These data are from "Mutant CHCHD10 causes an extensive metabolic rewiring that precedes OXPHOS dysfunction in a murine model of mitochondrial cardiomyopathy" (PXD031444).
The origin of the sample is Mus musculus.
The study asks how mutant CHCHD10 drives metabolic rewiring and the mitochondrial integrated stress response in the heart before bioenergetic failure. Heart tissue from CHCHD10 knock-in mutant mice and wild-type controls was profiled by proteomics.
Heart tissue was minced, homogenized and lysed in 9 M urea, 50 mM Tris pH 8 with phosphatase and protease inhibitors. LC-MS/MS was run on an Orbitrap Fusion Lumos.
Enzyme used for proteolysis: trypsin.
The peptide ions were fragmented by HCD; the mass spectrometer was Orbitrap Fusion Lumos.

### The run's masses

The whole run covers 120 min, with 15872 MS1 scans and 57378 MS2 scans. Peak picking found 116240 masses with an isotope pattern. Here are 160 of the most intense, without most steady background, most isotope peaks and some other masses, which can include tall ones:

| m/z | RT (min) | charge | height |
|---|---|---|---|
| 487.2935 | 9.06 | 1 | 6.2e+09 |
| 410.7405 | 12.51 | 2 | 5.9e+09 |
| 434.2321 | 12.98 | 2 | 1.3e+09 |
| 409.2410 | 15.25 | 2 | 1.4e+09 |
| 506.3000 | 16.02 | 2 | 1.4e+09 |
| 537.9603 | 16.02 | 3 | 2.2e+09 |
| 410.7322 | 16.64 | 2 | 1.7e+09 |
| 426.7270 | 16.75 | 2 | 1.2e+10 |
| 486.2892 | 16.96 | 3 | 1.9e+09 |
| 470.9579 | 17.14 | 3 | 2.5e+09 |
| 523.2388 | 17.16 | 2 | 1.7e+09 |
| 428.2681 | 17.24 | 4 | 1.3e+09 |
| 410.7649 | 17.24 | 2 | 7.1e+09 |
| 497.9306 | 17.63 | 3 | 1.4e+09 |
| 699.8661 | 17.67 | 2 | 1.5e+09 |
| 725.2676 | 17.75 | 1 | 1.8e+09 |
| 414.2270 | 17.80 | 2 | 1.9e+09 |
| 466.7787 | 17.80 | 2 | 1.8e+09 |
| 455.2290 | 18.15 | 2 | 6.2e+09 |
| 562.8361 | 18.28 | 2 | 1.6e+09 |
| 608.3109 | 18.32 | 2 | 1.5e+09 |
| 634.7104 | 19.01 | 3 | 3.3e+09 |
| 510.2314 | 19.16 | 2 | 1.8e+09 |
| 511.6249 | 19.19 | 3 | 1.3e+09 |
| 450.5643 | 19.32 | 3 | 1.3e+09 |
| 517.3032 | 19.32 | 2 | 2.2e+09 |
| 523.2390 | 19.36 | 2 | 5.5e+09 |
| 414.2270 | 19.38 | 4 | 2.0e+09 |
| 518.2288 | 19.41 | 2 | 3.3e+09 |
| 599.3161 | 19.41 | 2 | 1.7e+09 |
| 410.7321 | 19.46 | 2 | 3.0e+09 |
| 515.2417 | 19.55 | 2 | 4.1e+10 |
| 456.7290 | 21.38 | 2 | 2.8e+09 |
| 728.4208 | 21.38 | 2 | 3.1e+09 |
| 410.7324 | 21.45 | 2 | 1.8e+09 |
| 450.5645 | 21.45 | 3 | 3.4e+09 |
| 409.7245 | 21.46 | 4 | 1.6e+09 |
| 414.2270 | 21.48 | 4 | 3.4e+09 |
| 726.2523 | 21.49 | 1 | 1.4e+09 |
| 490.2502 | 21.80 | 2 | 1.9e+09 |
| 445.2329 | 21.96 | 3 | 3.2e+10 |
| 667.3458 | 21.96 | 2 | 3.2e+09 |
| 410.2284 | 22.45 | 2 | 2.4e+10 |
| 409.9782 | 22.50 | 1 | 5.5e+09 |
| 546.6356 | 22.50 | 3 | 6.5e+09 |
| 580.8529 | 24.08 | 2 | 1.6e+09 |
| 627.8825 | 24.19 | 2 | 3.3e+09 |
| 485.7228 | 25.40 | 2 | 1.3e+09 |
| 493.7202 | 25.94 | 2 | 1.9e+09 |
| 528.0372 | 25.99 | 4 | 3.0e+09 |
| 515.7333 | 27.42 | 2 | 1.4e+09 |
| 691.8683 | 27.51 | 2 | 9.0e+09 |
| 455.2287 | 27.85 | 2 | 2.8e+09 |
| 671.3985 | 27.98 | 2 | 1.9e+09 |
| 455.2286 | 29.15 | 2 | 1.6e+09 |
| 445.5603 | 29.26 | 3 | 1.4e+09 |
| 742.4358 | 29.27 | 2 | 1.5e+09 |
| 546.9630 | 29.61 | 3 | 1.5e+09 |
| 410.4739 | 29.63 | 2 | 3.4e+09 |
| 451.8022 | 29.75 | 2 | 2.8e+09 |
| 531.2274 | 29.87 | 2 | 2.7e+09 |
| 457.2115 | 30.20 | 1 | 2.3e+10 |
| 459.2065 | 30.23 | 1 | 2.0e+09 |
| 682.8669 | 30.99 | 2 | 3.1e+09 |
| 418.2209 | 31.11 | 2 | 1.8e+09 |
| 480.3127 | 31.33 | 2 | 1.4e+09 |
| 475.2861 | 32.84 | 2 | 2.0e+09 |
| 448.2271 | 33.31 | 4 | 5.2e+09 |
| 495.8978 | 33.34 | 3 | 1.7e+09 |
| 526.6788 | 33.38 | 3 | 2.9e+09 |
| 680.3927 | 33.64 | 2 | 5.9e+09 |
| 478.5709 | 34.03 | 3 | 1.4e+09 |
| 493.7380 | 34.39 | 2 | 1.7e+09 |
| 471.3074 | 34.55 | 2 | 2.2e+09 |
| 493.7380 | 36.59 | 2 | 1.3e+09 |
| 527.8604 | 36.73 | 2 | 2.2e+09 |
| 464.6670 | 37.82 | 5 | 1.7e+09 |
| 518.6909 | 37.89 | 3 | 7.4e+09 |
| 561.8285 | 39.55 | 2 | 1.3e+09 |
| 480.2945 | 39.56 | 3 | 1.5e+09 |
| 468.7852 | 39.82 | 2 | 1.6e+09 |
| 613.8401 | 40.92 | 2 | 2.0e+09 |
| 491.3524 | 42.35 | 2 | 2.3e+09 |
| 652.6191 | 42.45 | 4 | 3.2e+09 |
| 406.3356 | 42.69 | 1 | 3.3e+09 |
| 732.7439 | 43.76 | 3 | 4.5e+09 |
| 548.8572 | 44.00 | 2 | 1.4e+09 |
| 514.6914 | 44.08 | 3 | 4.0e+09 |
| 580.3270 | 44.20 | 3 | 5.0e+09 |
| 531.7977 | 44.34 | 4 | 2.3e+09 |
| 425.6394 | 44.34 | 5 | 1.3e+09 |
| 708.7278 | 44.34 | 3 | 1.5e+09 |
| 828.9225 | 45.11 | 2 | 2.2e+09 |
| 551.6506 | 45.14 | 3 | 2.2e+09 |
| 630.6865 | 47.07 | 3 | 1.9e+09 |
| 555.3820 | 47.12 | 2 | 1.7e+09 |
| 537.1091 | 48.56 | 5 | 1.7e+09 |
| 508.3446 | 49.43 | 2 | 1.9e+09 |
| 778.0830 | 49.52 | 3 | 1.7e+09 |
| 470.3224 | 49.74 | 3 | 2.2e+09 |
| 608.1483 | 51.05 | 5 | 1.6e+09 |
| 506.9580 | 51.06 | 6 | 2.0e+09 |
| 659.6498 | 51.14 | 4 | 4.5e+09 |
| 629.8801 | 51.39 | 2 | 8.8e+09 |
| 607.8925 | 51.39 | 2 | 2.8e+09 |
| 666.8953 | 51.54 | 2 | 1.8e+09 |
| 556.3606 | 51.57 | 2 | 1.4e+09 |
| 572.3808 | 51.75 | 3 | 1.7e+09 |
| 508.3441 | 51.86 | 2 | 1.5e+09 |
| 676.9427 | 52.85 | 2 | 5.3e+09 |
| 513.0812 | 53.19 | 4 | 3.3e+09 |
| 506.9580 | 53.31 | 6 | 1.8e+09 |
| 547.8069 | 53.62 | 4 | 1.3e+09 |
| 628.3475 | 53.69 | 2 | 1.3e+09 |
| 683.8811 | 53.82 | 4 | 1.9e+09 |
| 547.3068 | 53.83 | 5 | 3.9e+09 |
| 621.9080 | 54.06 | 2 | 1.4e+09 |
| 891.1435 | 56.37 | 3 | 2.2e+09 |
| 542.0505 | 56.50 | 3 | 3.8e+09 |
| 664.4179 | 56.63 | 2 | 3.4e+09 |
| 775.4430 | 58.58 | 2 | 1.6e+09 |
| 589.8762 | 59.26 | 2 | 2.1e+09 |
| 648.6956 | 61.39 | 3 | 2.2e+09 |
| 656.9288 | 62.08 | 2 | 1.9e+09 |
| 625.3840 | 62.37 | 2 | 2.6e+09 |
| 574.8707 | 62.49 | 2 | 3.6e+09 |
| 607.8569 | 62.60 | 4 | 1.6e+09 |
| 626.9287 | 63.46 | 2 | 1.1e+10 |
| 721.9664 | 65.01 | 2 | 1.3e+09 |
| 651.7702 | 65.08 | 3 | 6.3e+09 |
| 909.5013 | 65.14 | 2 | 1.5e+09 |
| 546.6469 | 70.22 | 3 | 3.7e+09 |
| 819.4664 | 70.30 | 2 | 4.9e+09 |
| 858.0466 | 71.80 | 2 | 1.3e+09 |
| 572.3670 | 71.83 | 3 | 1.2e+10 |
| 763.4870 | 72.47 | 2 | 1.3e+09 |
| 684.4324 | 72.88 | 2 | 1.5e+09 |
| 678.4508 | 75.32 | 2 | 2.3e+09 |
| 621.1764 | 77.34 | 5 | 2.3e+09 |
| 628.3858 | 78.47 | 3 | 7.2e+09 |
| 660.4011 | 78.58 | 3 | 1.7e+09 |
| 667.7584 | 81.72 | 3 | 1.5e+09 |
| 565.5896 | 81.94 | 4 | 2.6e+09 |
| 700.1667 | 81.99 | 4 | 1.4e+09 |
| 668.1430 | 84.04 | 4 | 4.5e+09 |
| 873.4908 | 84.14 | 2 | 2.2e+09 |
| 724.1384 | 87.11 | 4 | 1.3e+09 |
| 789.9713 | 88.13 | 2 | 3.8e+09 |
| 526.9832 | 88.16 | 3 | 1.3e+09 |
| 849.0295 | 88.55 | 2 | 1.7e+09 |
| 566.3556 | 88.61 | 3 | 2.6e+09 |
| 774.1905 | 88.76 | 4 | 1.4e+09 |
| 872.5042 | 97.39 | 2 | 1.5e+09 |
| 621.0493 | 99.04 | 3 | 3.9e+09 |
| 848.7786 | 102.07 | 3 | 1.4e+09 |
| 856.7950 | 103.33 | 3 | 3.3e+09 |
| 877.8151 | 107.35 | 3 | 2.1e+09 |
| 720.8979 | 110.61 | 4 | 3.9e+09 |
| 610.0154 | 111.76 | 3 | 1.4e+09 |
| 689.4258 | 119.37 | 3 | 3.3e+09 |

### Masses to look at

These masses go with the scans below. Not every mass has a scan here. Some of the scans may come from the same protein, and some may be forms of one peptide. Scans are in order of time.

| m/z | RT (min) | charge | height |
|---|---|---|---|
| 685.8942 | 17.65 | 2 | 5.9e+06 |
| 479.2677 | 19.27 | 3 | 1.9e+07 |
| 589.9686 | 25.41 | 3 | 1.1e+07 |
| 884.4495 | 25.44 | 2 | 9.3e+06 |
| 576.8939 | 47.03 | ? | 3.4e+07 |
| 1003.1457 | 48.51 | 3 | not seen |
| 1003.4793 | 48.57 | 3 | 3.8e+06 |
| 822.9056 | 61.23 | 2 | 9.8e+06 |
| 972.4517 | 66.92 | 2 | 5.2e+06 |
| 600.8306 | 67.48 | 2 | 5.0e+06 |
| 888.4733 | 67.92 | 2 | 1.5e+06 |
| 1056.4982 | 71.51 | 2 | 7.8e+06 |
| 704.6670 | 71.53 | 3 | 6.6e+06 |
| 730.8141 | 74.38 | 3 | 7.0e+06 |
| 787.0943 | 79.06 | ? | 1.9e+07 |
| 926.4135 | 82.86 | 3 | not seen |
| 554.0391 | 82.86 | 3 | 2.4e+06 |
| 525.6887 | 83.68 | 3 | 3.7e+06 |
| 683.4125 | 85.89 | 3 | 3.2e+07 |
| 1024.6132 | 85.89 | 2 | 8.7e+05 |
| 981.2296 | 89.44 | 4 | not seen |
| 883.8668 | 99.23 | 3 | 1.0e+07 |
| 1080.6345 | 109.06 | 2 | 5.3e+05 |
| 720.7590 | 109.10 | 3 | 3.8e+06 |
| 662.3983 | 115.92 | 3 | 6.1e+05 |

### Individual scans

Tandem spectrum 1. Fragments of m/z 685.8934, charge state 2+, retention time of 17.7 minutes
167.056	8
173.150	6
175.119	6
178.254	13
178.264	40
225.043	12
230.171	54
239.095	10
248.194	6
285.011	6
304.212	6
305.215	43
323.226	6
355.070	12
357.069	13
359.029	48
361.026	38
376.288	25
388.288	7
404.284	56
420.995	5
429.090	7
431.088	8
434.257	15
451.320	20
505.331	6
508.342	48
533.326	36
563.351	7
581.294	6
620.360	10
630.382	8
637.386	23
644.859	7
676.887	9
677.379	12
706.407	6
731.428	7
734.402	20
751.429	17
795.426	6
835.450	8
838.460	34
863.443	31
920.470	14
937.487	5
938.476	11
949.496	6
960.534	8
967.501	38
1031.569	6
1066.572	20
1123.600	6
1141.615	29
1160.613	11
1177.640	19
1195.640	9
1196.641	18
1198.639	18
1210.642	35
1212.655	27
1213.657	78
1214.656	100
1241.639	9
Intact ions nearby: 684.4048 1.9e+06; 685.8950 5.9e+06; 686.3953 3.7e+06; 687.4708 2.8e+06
Putative peptide: (tmtpro)-VESNEGK(tmtpro) - 99%
Peak labels: 404.284 (b1), 508.342 (y2), 305.215 (tag ion), 967.501 (y6), 533.326 (b2), 838.460 (y5), 863.443 (b5), 376.288 (a1), 637.386 (y3), 451.320 (y1), 734.402 (b4), 751.429 (y4), 920.470 (b6), 677.379 (precursor-NH3^2+), 620.360 (b3), 676.887 (precursor-H2O^2+), 835.450 (a5), 949.496 (y6-H2O), 706.407 (a4), 505.331 (a2)

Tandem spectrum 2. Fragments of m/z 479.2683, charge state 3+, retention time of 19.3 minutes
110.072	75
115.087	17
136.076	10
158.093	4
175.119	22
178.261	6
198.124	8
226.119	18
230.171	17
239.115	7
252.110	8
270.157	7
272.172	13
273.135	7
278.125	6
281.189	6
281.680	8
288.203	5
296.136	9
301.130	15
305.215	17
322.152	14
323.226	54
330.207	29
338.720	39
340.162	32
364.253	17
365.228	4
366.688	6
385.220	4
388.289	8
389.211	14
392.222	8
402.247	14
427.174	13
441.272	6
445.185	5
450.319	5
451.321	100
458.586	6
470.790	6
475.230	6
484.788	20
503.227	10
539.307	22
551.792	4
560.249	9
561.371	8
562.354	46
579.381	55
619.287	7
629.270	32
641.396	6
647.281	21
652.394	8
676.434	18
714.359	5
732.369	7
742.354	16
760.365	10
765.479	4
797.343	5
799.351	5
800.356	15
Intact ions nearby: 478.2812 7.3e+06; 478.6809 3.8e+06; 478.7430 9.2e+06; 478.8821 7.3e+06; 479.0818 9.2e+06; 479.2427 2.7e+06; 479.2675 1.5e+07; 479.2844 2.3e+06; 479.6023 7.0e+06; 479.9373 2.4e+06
Putative peptide: TTHYGSLPQK(tmtpro) - 99%
Peak labels: 451.321 (y1), 110.072 (immonium H), 579.381 (y2), 562.354 (y2-NH3), 338.720 (y3^2+), 340.162 (b3), 629.270 (b6-H2O), 330.207 (y3-NH3^2+), 647.281 (b6), 226.119 (internal PQ), 676.434 (y3), 305.215 (tag ion), 742.354 (b7-H2O), 301.130 (internal HY), 322.152 (b3-H2O), 503.227 (b4), 760.365 (b7), 136.076 (immonium Y), 560.249 (b5), 198.124 (internal PQ-CO), 281.680 (y2-NH3^2+), 561.371 (y2-H2O), 273.135 (internal HY-CO), 619.287 (a6), 732.369 (a7), 239.115 (internal TH), 475.230 (a4), 445.185 (internal HYGS)

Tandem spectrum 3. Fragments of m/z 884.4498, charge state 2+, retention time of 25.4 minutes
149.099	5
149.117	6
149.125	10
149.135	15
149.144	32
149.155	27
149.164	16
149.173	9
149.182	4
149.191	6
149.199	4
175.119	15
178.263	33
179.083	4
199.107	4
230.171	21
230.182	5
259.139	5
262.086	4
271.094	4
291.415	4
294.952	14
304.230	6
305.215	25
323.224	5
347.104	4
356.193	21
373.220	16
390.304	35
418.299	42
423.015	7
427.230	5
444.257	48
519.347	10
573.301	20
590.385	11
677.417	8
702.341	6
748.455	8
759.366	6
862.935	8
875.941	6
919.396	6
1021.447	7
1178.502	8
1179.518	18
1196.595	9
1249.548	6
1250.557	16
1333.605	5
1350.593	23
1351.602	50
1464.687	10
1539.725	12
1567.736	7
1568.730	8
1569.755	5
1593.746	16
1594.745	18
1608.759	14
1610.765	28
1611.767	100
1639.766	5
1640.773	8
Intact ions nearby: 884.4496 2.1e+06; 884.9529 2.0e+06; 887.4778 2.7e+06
Putative peptide: (tmtpro)-ITASATC(cam)GEEAPTR - 99%
Peak labels: 444.257 (y4), 418.299 (b1), 390.304 (a1), 305.215 (tag ion), 1350.593 (y13), 356.193 (y3-NH3), 573.301 (y5), 373.220 (y3), 175.119 (y1), 590.385 (b3), 519.347 (b2), 677.417 (b4), 748.455 (b5), 1178.502 (y11), 875.941 (precursor-NH3^2+), 1249.548 (y12), 702.341 (y6), 919.396 (y8), 759.366 (y7), 259.139 (y2-NH3), 427.230 (y4-NH3), 347.104 (internal C(cam)GE)

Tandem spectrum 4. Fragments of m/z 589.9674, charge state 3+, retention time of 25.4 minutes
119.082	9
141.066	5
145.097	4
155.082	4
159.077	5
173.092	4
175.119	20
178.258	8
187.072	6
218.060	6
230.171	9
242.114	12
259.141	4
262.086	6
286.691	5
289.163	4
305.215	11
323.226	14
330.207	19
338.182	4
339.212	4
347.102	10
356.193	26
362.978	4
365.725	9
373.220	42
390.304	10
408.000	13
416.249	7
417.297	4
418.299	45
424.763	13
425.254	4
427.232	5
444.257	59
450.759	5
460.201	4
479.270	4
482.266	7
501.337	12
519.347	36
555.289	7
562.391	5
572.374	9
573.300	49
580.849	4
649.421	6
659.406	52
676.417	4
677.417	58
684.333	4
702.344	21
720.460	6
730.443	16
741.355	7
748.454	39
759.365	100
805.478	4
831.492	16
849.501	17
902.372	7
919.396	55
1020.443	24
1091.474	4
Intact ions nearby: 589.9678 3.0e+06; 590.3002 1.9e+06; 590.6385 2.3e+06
The same neutral mass as scan 3, in a different charge state and at about the same time. Recurring here: scan 3's b5, y1, y3, y4, y5, y6, y7 and y8.
Putative peptide: (tmtpro)-ITASATC(cam)GEEAPTR - 99%
Peak labels: 759.365 (y7), 444.257 (y4), 677.417 (b4), 919.396 (y8), 659.406 (b4-H2O), 573.300 (y5), 418.299 (b1), 373.220 (y3), 748.454 (b5), 519.347 (b2), 356.193 (y3-NH3), 1020.443 (y9), 702.344 (y6), 175.119 (y1), 849.501 (b6), 730.443 (b5-H2O), 831.492 (b6-H2O), 501.337 (b2-H2O), 305.215 (tag ion), 347.102 (internal C(cam)GE), 390.304 (a1), 572.374 (b3-H2O), 741.355 (y7-H2O), 555.289 (y5-H2O), 902.372 (y8-NH3), 187.072 (internal GE), 218.060 (internal C(cam)G), 649.421 (a4), 262.086 (internal TC(cam)), 720.460 (a5), 159.077 (internal AS), 427.232 (y4-NH3), 141.066 (internal AS-H2O), 562.391 (a3), 155.082 (internal TA-H2O), 1091.474 (y10), 145.097 (internal TA-CO), 259.141 (y2-NH3), 173.092 (internal TA), 460.201 (y8^2+), 684.333 (y6-H2O)

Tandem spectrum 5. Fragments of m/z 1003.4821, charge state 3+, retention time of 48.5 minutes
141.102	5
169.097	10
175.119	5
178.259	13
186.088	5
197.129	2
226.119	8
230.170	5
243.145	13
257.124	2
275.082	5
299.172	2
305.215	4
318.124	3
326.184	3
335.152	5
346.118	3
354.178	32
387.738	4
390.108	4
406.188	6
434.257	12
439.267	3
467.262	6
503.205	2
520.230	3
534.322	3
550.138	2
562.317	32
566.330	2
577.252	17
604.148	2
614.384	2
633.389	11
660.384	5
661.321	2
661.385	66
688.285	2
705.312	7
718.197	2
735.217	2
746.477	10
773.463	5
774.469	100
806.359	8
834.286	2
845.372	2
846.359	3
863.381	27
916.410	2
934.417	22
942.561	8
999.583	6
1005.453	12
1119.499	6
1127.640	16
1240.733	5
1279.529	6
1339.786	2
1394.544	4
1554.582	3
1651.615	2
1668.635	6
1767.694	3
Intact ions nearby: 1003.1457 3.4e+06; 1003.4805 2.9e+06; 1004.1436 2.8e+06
Putative peptide: (tmtpro)-EQVLPAGQIVNC(cam)DC(cam)NAAGTQGNAC(cam)R with an M+1 precursor - 99%
Peak labels: 774.469 (b4), 661.385 (b3), 562.317 (b2), 354.178 (internal PAGQ), 863.381 (y8), 934.417 (y9), 577.252 (y5), 1127.640 (b8), 434.257 (b1), 1005.453 (y10), 633.389 (a3), 169.097 (internal PA), 746.477 (a4), 226.119 (internal PAG), 806.359 (y7), 942.561 (b6), 705.312 (y6), 999.583 (b7), 467.262 (internal PAGQI), 1279.529 (y12), 406.188 (y3), 1119.499 (y11), 1668.635 (y15), 186.088 (internal GQ), 175.119 (y1), 335.152 (y2), 275.082 (internal NC(cam)), 1240.733 (b9), 141.102 (internal PA-CO), 1394.544 (y13), 390.108 (internal NC(cam)D), 305.215 (tag ion), 534.322 (a2), 846.359 (y8-NH3), 346.118 (internal C(cam)NA), 318.124 (y2-NH3), 1767.694 (y16), 1554.582 (y14), 520.230 (y4), 566.330 (internal PAGQIV), 1339.786 (b10), 845.372 (y8-H2O), 688.285 (y6-NH3), 916.410 (y9-H2O), 550.138 (internal NC(cam)DC(cam)), 1651.615 (y15-NH3), 257.124 (internal AGQ), 299.172 (internal GQI), 503.205 (y4-NH3)

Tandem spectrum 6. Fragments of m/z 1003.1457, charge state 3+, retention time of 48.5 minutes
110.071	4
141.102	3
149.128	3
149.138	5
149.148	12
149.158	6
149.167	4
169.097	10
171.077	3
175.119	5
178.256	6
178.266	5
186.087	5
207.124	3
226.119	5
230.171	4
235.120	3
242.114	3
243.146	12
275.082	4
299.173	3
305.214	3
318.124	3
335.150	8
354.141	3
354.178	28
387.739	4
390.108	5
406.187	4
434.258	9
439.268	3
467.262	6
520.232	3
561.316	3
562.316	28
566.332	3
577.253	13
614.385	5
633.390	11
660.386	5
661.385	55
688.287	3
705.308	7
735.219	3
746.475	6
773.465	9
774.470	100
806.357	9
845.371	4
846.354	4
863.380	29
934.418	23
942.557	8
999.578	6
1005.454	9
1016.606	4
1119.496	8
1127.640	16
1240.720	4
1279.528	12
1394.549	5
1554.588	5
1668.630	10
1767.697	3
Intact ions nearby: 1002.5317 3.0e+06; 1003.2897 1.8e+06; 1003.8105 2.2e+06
Putative peptide: (tmtpro)-EQVLPAGQIVNC(cam)DC(cam)NAAGTQGNAC(cam)R - 99%
Peak labels: 774.470 (b4), 661.385 (b3), 863.380 (y8), 562.316 (b2), 354.178 (internal PAGQ), 934.418 (y9), 1127.640 (b8), 577.253 (y5), 1279.528 (y12), 633.390 (a3), 1668.630 (y15), 169.097 (internal PA), 1005.454 (y10), 434.258 (b1), 806.357 (y7), 335.150 (y2), 1119.496 (y11), 942.557 (b6), 705.308 (y6), 467.262 (internal PAGQI), 999.578 (b7), 746.475 (a4), 1554.588 (y14), 1394.549 (y13), 175.119 (y1), 226.119 (internal PAG), 186.087 (internal GQ), 390.108 (internal NC(cam)D), 406.187 (y3), 846.354 (y8-NH3), 845.371 (y8-H2O), 275.082 (internal NC(cam)), 1240.720 (b9), 141.102 (internal PA-CO), 318.124 (y2-NH3), 688.287 (y6-NH3), 520.232 (y4), 566.332 (internal PAGQIV), 1767.697 (y16), 305.214 (tag ion), 299.173 (internal GQI)

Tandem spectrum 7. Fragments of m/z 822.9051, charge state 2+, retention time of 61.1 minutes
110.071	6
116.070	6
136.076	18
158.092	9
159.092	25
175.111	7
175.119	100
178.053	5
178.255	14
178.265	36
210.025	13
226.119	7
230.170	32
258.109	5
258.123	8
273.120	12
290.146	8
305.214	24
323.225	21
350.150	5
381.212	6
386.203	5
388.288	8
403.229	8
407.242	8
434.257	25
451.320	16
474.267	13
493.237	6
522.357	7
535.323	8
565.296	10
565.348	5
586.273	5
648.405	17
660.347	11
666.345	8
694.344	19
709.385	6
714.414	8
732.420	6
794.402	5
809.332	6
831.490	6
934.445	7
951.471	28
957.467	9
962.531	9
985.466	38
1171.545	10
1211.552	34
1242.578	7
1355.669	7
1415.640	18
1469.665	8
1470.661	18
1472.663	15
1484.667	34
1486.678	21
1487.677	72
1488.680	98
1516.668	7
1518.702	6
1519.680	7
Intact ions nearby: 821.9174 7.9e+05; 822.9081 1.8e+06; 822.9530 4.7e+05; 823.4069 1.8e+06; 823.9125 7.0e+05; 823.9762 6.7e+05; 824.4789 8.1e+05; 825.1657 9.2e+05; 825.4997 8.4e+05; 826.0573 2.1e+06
Putative peptide: (tmtpro)-EMEQYWAIDR - 99%
Peak labels: 175.119 (y1), 985.466 (b5), 1211.552 (y9), 951.471 (y7), 434.257 (b1), 159.092 (immonium W), 305.214 (tag ion), 694.344 (b3), 136.076 (immonium Y), 474.267 (y4), 273.120 (y2-NH3), 660.347 (y5), 1171.545 (b6), 565.296 (b2), 957.467 (a5), 158.092 (y1-NH3), 290.146 (y2), 258.123 (internal WA), 403.229 (y3), 666.345 (a3), 934.445 (y7-NH3), 1242.578 (b7), 1355.669 (b8), 386.203 (y3-NH3), 350.150 (internal YW), 258.109 (internal EQ)

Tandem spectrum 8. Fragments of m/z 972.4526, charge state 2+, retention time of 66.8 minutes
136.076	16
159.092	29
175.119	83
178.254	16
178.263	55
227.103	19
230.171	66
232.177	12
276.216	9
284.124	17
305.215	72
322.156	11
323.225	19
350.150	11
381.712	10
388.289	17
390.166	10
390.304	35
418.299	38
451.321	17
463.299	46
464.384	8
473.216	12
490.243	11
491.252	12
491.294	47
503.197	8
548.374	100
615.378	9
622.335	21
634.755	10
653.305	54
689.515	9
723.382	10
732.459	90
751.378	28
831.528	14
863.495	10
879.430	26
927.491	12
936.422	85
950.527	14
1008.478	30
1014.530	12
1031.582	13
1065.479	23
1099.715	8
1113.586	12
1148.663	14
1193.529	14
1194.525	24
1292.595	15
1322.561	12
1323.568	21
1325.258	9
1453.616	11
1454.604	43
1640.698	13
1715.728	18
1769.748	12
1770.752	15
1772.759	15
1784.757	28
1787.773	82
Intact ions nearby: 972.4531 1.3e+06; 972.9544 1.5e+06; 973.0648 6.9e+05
Putative peptide: (tmtpro)-WMEQEGPEYWER - 99%
Peak labels: 936.422 (y7), 175.119 (y1), 305.215 (tag ion), 653.305 (y4), 491.294 (b1), 463.299 (a1), 1008.478 (b5), 159.092 (immonium W), 751.378 (b3), 879.430 (b4), 622.335 (b2), 284.124 (internal EGP), 136.076 (immonium Y), 1193.529 (y9), 1322.561 (y10), 473.216 (y3-NH3), 490.243 (y3), 1453.616 (y11), 390.166 (internal PEY), 723.382 (a3)

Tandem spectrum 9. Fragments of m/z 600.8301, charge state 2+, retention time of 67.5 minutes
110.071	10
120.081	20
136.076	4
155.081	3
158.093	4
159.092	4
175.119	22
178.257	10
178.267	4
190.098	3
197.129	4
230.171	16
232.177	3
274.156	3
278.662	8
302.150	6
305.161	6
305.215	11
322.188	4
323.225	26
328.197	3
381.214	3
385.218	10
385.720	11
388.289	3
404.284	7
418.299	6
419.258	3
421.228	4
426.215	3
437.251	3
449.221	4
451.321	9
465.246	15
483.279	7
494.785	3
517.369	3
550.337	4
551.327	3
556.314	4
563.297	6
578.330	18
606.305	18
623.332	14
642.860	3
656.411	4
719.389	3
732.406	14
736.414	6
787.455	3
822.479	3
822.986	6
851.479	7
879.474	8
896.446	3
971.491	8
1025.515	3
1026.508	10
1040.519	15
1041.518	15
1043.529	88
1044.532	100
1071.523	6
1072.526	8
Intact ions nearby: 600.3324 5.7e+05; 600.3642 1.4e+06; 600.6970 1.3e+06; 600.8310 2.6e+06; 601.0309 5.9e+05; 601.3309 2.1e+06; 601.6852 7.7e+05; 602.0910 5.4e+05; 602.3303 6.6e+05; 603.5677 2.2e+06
Putative peptide: (tmtpro)-C(cam)LPGFFR - 95%
Peak labels: 175.119 (y1), 120.081 (immonium F), 606.305 (y5-NH3), 578.330 (b2), 465.246 (b1), 732.406 (b4), 623.332 (y5), 305.215 (tag ion), 879.474 (b5), 851.479 (a5), 305.161 (y2-NH3), 302.150 (internal PGF), 736.414 (y6), 449.221 (internal PGFF), 550.337 (a2), 158.093 (y1-NH3), 322.188 (y2), 719.389 (y6-NH3), 437.251 (a1)

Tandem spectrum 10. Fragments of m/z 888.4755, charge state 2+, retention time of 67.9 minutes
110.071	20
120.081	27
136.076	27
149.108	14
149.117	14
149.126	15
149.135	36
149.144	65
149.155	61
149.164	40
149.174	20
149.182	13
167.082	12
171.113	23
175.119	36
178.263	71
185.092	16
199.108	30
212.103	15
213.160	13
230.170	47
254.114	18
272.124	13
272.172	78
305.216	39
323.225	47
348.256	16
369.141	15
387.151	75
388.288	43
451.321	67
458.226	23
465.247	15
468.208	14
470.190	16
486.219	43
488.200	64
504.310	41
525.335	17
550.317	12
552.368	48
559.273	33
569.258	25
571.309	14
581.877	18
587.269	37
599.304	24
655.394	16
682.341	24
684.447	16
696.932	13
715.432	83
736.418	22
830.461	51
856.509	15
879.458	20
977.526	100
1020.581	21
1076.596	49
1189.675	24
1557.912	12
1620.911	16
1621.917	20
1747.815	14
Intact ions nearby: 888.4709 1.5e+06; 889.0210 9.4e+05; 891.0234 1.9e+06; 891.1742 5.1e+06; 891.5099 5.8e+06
Putative peptide: TPSSDVLVFDYTK(tmtpro) - 99%
Peak labels: 977.526 (y5), 715.432 (y3), 387.151 (internal PSSD), 451.321 (y1), 488.200 (b5), 830.461 (y4), 1076.596 (y6), 552.368 (y2), 486.219 (internal PSSDV), 305.216 (tag ion), 587.269 (b6), 559.273 (a6), 199.108 (b2), 136.076 (immonium Y), 120.081 (immonium F), 569.258 (b6-H2O), 682.341 (b7-H2O), 599.304 (internal PSSDVL), 1189.675 (y7), 171.113 (a2), 254.114 (internal PSS-H2O), 470.190 (b5-H2O), 272.124 (internal PSS)

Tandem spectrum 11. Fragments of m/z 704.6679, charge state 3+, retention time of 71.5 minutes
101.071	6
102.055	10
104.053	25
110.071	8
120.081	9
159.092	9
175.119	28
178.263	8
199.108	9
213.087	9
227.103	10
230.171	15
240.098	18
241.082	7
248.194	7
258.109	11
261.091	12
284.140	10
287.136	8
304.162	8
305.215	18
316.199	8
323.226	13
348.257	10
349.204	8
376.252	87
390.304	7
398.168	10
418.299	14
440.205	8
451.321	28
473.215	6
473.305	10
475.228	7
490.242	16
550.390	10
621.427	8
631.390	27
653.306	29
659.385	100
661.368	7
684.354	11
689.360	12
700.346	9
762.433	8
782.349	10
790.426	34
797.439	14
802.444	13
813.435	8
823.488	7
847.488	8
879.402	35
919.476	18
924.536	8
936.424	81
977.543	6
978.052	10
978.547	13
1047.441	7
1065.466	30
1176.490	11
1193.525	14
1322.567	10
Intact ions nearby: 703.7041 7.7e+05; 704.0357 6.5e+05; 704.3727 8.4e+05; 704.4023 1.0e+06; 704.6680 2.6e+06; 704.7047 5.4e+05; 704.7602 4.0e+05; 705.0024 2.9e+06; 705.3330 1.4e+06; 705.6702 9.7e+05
Compared with scan 8, this peptide measures about 168.09 Da heavier. The peaks in common include scan 8's y1, y3, y4, y7, y9 and y10. Moved by the same mass: scan 8's b1 to 659.385 (b3 here), b2 to 790.426 (b4 here), b3 to 919.476 (b5 here).
Putative peptide: (tmtpro)-APWMEQEGPEYWER - 99%
Peak labels: 659.385 (b3), 376.252 (b1), 936.424 (y7), 879.402 (y6), 790.426 (b4), 1065.466 (y8), 653.306 (y4), 175.119 (y1), 631.390 (a3), 104.053 (immonium M), 240.098 (internal EQ-H2O), 919.476 (b5), 305.215 (tag ion), 490.242 (y3), 1193.525 (y9), 261.091 (internal ME), 258.109 (internal EQ), 1176.490 (y9-NH3), 473.305 (b2), 348.257 (a1), 102.055 (immonium E), 227.103 (internal PE), 1322.567 (y10), 284.140 (internal PW), 782.349 (y5), 199.108 (internal PE-CO), 159.092 (immonium W), 287.136 (y2-NH3), 762.433 (a4), 304.162 (y2), 440.205 (y6^2+), 473.215 (y3-NH3), 101.071 (immonium Q)

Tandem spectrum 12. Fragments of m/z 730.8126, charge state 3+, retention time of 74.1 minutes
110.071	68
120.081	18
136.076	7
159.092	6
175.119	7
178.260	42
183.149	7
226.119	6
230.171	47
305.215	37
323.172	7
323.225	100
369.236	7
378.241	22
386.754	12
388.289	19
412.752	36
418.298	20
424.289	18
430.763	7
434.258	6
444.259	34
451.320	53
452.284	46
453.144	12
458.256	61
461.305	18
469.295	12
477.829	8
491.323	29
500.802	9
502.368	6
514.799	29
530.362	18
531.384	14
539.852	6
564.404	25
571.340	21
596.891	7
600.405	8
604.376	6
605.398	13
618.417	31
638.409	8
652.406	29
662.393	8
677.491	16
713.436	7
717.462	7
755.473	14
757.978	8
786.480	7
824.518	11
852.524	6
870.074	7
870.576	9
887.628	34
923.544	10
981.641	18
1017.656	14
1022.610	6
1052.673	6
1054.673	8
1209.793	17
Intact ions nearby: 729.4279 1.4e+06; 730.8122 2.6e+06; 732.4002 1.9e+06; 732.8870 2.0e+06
Putative peptide: (tmtpro)-FPK(tmtpro)PPQPIILK(tmtpro) - 99%
Peak labels: 451.320 (y1), 452.284 (b1), 305.215 (tag ion), 887.628 (y5), 652.406 (b6^2+), 491.323 (b3^2+), 564.404 (y2), 424.289 (a1), 981.641 (b3), 120.081 (immonium F), 1209.793 (y8), 677.491 (y3), 755.473 (internal K(tmtpro)PPQ), 605.398 (y8^2+), 870.576 (y10^2+ isotope), 870.074 (y10^2+), 323.172 (internal PPQ), 596.891 (y8-NH3^2+), 852.524 (internal PK(tmtpro)PPQ), 539.852 (b4^2+)

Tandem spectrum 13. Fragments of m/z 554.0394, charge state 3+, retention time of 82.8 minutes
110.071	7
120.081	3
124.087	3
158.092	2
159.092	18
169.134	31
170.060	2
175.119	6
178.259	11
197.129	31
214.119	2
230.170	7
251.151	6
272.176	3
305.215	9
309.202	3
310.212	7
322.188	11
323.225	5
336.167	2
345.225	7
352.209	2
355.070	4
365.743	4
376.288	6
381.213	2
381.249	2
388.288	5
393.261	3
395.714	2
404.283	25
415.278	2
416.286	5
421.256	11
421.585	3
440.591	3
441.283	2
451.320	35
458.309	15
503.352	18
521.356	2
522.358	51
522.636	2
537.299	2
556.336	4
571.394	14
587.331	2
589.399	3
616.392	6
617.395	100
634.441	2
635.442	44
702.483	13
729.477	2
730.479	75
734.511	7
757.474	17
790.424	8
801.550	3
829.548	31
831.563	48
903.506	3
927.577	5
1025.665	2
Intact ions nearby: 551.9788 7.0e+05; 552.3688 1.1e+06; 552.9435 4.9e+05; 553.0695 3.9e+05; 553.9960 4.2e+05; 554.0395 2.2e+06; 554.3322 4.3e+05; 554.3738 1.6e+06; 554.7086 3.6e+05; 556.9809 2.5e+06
Putative peptide: (tmtpro)-VVNIVPVIAK(tmtpro) - 99%
Peak labels: 617.395 (b3), 730.479 (b4), 522.358 (y2), 831.563 (y5), 635.442 (y3), 451.320 (y1), 169.134 (internal VP-CO), 829.548 (b5), 197.129 (internal VP), 404.283 (b1), 503.352 (b2), 702.483 (a4), 305.215 (tag ion), 734.511 (y4), 310.212 (internal IVP), 376.288 (a1), 416.286 (y5^2+), 589.399 (a3), 801.550 (a5), 1025.665 (b7), 381.249 (internal PVIA), 214.119 (internal VN)

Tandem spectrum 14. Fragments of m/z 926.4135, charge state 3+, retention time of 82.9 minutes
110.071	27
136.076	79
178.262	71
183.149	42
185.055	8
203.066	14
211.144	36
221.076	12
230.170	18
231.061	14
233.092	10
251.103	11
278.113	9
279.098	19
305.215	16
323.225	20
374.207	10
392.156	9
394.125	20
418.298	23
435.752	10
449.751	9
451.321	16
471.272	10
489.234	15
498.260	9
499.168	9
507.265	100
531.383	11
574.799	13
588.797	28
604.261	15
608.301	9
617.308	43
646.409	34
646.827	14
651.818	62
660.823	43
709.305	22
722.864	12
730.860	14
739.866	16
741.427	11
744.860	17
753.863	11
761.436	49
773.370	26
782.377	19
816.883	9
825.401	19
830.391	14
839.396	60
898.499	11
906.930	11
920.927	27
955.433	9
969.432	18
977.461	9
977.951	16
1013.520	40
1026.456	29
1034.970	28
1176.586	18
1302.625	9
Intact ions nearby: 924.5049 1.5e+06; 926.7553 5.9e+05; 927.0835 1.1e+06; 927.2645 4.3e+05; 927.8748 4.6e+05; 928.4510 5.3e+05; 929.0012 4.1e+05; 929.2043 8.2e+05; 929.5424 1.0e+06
Putative peptide: (tmtpro)-LLDDHDYGSWGNYNNPLYDDS - 99%
Peak labels: 507.265 (b6^2+), 136.076 (immonium Y), 651.818 (b9-H2O^2+), 839.396 (b12^2+), 761.436 (b4), 660.823 (b9^2+), 617.308 (b8^2+), 183.149 (internal PL-CO), 1013.520 (b6), 211.144 (internal PL), 646.409 (b3), 1026.456 (b15-NH3^2+), 588.797 (b7^2+), 1034.970 (b15^2+), 920.927 (b13^2+), 110.071 (immonium H), 773.370 (b11-H2O^2+), 418.298 (b1), 709.305 (y6), 394.125 (internal YDD), 279.098 (internal DY), 782.377 (b11^2+), 969.432 (b14-NH3^2+), 1176.586 (b7), 744.860 (b10-H2O^2+), 977.951 (b14^2+), 305.215 (tag ion), 489.234 (internal PLYD), 604.261 (internal PLYDD), 830.391 (b12-H2O^2+), 231.061 (internal DD), 203.066 (y2-H2O), 221.076 (y2), 753.863 (b10^2+), 898.499 (b5), 251.103 (internal DY-CO), 531.383 (b2), 374.207 (internal PLY), 608.301 (b8-H2O^2+), 278.113 (internal NY), 498.260 (b6-H2O^2+), 1302.625 (b9-H2O), 392.156 (internal NYN), 499.168 (y4), 449.751 (b5^2+)

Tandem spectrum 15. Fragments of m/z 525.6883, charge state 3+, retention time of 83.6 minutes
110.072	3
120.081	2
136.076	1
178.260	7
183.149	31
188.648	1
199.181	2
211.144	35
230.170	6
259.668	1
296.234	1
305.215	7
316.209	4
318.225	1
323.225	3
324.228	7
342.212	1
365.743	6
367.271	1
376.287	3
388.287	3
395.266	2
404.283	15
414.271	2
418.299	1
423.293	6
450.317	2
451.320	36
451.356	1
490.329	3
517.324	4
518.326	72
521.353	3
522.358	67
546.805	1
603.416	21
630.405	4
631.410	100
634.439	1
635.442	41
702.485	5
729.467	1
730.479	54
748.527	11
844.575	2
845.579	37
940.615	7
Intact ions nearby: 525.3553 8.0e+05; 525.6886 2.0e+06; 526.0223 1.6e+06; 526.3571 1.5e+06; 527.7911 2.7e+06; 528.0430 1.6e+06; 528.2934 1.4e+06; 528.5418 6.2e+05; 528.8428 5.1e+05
Putative peptide: (tmtpro)-VNIVPILAK(tmtpro) - 65% / (tmtpro)-VNIVPLIAK(tmtpro) - 35%
Peak labels (best match): 631.410 (b3), 518.326 (b2), 522.358 (y2), 730.479 (b4), 635.442 (y3), 845.579 (y5), 451.320 (y1), 211.144 (internal PI), 183.149 (internal PI-CO), 603.416 (a3), 404.283 (b1), 748.527 (y4), 324.228 (internal PIL), 305.215 (tag ion), 940.615 (b6), 423.293 (y5^2+), 702.485 (a4), 376.287 (a1), 490.329 (a2), 395.266 (internal PILA), 318.225 (y3^2+)

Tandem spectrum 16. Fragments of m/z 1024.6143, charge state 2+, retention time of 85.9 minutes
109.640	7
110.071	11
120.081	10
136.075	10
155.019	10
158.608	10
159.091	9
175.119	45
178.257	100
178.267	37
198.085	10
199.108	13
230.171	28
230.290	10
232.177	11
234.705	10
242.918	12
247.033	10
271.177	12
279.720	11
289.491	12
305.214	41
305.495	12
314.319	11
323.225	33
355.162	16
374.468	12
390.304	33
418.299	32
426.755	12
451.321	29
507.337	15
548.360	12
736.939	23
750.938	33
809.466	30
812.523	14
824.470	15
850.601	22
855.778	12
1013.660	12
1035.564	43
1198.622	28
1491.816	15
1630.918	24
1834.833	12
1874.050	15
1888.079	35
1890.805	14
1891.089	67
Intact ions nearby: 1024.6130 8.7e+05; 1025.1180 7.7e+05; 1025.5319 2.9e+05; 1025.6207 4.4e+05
Putative peptide: (tmtpro)-IK(tmtpro)YPENFFLLR - 99%
Peak labels: 175.119 (y1), 1035.564 (y8), 305.214 (tag ion), 750.938 (b7^2+), 390.304 (a1), 418.299 (b1), 809.466 (y6), 1198.622 (y9), 1630.918 (y10), 850.601 (b2), 824.470 (b8^2+), 548.360 (y4), 1013.660 (b3), 271.177 (y2-NH3), 136.075 (immonium Y), 120.081 (immonium F)

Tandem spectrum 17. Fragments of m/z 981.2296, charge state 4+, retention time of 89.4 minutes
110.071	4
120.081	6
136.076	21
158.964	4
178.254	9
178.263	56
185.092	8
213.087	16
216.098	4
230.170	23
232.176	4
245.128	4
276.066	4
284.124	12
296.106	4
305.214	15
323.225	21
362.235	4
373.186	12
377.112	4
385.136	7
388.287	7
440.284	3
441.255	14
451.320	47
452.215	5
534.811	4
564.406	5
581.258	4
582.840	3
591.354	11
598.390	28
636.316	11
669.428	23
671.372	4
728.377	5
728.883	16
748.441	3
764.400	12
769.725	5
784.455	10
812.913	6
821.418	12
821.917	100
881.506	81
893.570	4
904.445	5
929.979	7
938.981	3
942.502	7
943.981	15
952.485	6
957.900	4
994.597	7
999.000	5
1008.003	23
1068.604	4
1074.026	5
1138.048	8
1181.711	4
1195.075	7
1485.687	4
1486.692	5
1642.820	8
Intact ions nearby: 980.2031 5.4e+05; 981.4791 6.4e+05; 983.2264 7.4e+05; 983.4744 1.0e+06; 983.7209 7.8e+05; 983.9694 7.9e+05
Putative peptide: (tmtpro)-TDDK(tmtpro)IC(cam)DADPFQMENTDC(cam)YLPDAFK(tmtpro) - 99%
Peak labels: 821.917 (b9^2+), 881.506 (y5), 451.320 (y1), 598.390 (y2), 1008.003 (b12^2+), 669.428 (y3), 136.076 (immonium Y), 213.087 (internal DP), 728.883 (b7^2+), 943.981 (b11^2+), 305.214 (tag ion), 441.255 (y5^2+), 284.124 (internal ADP), 373.186 (internal PFQ), 764.400 (b8^2+), 636.316 (b3), 591.354 (b5^2+), 784.455 (y4), 1138.048 (b14^2+), 1642.820 (b9), 185.092 (internal DP-CO), 994.597 (y6), 1195.075 (b15^2+), 120.081 (immonium F), 812.913 (b9-H2O^2+), 999.000 (b12-H2O^2+), 377.112 (internal TDC(cam)), 671.372 (b6^2+), 1181.711 (b5), 276.066 (internal C(cam)D), 216.098 (internal NT), 245.128 (internal PF), 1068.604 (b4), 534.811 (b4^2+), 582.840 (b5-NH3^2+)

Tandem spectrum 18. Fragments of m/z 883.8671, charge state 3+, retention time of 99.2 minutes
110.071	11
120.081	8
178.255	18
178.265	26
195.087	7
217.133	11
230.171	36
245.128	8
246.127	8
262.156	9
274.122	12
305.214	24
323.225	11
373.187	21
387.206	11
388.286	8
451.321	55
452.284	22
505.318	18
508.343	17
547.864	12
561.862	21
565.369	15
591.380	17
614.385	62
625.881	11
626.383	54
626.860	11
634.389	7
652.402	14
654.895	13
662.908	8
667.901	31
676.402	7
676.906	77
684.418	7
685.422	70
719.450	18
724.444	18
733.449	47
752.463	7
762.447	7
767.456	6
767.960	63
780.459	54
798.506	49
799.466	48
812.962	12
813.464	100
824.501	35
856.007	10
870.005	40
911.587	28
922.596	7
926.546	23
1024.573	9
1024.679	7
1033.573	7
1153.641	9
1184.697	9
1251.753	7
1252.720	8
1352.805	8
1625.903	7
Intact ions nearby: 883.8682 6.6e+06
Putative peptide: (tmtpro)-GK(tmtpro)QSLETIC(cam)LLLAYK(tmtpro) - 99%
Peak labels: 813.464 (b9^2+), 676.906 (b7^2+), 685.422 (y3), 614.385 (y2), 451.321 (y1), 626.383 (b6^2+), 798.506 (y4), 733.449 (b8^2+), 870.005 (b10^2+), 667.901 (b7-H2O^2+), 911.587 (y5), 305.214 (tag ion), 926.546 (b11^2+), 561.862 (b5^2+), 724.444 (b8-H2O^2+), 505.318 (b4^2+), 274.122 (internal IC(cam)), 387.206 (internal IC(cam)L), 1184.697 (y7), 1352.805 (b7), 246.127 (internal IC(cam)-CO), 1251.753 (b6), 1024.679 (y6), 922.596 (b3)

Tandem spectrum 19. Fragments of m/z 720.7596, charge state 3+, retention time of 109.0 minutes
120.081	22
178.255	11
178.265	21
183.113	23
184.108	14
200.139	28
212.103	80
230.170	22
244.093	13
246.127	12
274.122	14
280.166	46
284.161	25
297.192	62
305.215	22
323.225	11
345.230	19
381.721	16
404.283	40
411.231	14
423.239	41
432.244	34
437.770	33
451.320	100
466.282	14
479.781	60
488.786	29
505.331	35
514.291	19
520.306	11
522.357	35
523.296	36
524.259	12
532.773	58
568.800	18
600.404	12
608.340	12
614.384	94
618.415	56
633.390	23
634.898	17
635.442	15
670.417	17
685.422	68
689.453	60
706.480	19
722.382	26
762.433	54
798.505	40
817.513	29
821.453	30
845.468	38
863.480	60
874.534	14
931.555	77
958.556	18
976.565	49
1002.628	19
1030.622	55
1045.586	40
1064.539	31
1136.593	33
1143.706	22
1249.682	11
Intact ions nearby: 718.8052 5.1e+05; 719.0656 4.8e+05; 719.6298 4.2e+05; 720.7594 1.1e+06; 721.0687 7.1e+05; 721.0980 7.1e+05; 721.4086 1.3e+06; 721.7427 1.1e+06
Relative to scan 18, this peptide measures about 489.32 Da lighter. The peaks in common include scan 18's y1, y2, y3 and y4. Moved by the same mass: that scan's b6 to 762.433 (b4 here), b7 to 863.480 (b5 here).
Putative peptide: (tmtpro)-QSLETIC(cam)LLLAYK(tmtpro) - 99%
Peak labels: 451.320 (y1), 614.384 (y2), 685.422 (y3), 863.480 (b5), 762.433 (b4), 976.565 (b6), 798.505 (y4), 845.468 (b5-H2O), 1136.593 (b7), 633.390 (b3), 305.215 (tag ion), 958.556 (b6-H2O), 520.306 (b2), 1249.682 (b8)
Probable second peptide in the scan: (tmtpro)-TAMNVNEIFMAIAK(tmtpro), 3+, precursor 721.07. Ions: 522.357 (y2), 608.340 (b3), 635.442 (y3), 706.480 (y4), 722.382 (b4), 821.453 (b5), 1064.539 (b7)

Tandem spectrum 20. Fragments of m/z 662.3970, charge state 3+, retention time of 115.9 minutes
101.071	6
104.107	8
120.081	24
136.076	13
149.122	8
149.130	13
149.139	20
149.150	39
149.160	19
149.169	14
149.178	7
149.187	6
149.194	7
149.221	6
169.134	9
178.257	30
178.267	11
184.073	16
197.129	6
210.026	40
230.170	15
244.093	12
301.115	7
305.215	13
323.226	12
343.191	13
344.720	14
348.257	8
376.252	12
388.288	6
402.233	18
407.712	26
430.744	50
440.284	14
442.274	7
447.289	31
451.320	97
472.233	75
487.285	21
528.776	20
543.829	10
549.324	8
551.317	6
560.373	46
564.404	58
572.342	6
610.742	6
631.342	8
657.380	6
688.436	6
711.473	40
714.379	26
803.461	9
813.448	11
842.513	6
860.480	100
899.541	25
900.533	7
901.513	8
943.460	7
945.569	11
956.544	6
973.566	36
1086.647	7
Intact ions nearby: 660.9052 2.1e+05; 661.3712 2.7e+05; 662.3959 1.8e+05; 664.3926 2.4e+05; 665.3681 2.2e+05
Putative peptide: (tmtpro)-AAIQDGLLGMFLK(tmtpro) - 99%
Peak labels: 860.480 (b6), 451.320 (y1), 564.404 (y2), 560.373 (b3), 711.473 (y3), 973.566 (b7), 447.289 (b2), 899.541 (y5), 120.081 (immonium F), 305.215 (tag ion), 244.093 (internal QD), 376.252 (b1), 945.569 (a7), 803.461 (b5), 348.257 (a1), 1086.647 (b8), 301.115 (internal QDG), 956.544 (b7-NH3), 688.436 (b4), 101.071 (immonium Q), 842.513 (y4)

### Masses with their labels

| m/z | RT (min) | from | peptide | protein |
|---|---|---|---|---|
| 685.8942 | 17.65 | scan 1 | (tmtpro)-VESNEGK(tmtpro) | C8b |
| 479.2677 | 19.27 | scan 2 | TTHYGSLPQK(tmtpro) | Mbp |
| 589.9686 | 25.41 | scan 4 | (tmtpro)-ITASATC(cam)GEEAPTR | Lama5 |
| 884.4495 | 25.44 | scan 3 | (tmtpro)-ITASATC(cam)GEEAPTR | Lama5 |
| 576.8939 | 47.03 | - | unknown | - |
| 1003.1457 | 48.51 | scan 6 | (tmtpro)-EQVLPAGQIVNC(cam)DC(cam)NAAGTQGNAC(cam)R | Lama5 |
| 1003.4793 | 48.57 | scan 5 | (tmtpro)-EQVLPAGQIVNC(cam)DC(cam)NAAGTQGNAC(cam)R with an M+1 precursor | Lama5 |
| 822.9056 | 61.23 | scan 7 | (tmtpro)-EMEQYWAIDR | C8b |
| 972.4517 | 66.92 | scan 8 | (tmtpro)-WMEQEGPEYWER | H2-D1 (or a close relative) |
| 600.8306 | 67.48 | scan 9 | (tmtpro)-C(cam)LPGFFR | Lama5 |
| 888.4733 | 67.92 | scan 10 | TPSSDVLVFDYTK(tmtpro) | Rbbp7 (or a close relative) |
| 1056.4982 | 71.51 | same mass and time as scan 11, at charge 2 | (tmtpro)-APWMEQEGPEYWER | H2-D1 (or a close relative) |
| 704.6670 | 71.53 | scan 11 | (tmtpro)-APWMEQEGPEYWER | H2-D1 (or a close relative) |
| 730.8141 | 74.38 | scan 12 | (tmtpro)-FPK(tmtpro)PPQPIILK(tmtpro) | Lama5 |
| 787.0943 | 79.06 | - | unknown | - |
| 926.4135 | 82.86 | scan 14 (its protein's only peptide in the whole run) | (tmtpro)-LLDDHDYGSWGNYNNPLYDDS | Parm1 (rests on one peptide) |
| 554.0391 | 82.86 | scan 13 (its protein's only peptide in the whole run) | (tmtpro)-VVNIVPVIAK(tmtpro) | Septin9 (rests on one peptide) |
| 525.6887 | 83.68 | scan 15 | (tmtpro)-VNIVPILAK(tmtpro) (I or L uncertain) | Septin4 (or a close relative) |
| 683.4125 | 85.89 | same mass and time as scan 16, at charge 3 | (tmtpro)-IK(tmtpro)YPENFFLLR | Ppp1cb (or a close relative) |
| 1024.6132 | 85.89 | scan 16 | (tmtpro)-IK(tmtpro)YPENFFLLR | Ppp1cb (or a close relative) |
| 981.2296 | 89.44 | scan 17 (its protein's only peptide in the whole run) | (tmtpro)-TDDK(tmtpro)IC(cam)DADPFQMENTDC(cam)YLPDAFK(tmtpro) | Adgrl2 (rests on one peptide) |
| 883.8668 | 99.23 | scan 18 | (tmtpro)-GK(tmtpro)QSLETIC(cam)LLLAYK(tmtpro) | Ppp1cb (or a close relative) |
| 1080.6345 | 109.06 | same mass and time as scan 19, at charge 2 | (tmtpro)-QSLETIC(cam)LLLAYK(tmtpro) | Ppp1cb (or a close relative) |
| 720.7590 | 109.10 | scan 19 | (tmtpro)-QSLETIC(cam)LLLAYK(tmtpro) | Ppp1cb (or a close relative) |
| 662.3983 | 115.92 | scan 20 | (tmtpro)-AAIQDGLLGMFLK(tmtpro) | Emc1 |

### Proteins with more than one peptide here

- Scans 1 and 7: 2 peptides of Complement component C8 beta chain (C8b, Q8BH35). These scans cover residues 164-173 and 269-275 of its 589 residues.
- Scans 3, 4, 5, 6, 9 and 12: 4 peptides of Laminin subunit alpha-5 (Lama5, Q61001). These scans cover residues 63-76, 413-419, 489-513 and 1230-1240 of its 3718 residues.
- Scans 8 and 11: 2 peptides of H-2 class I histocompatibility antigen, D-B alpha chain (H2-D1, P01899). These scans cover residues 73-86 of its 362 residues. Each could also come from a close relative.
- Scans 16, 18 and 19: 3 peptides of Serine/threonine-protein phosphatase PP1-beta catalytic subunit (Ppp1cb, P62141). These scans cover residues 96-121 of its 327 residues. Each could also come from a close relative.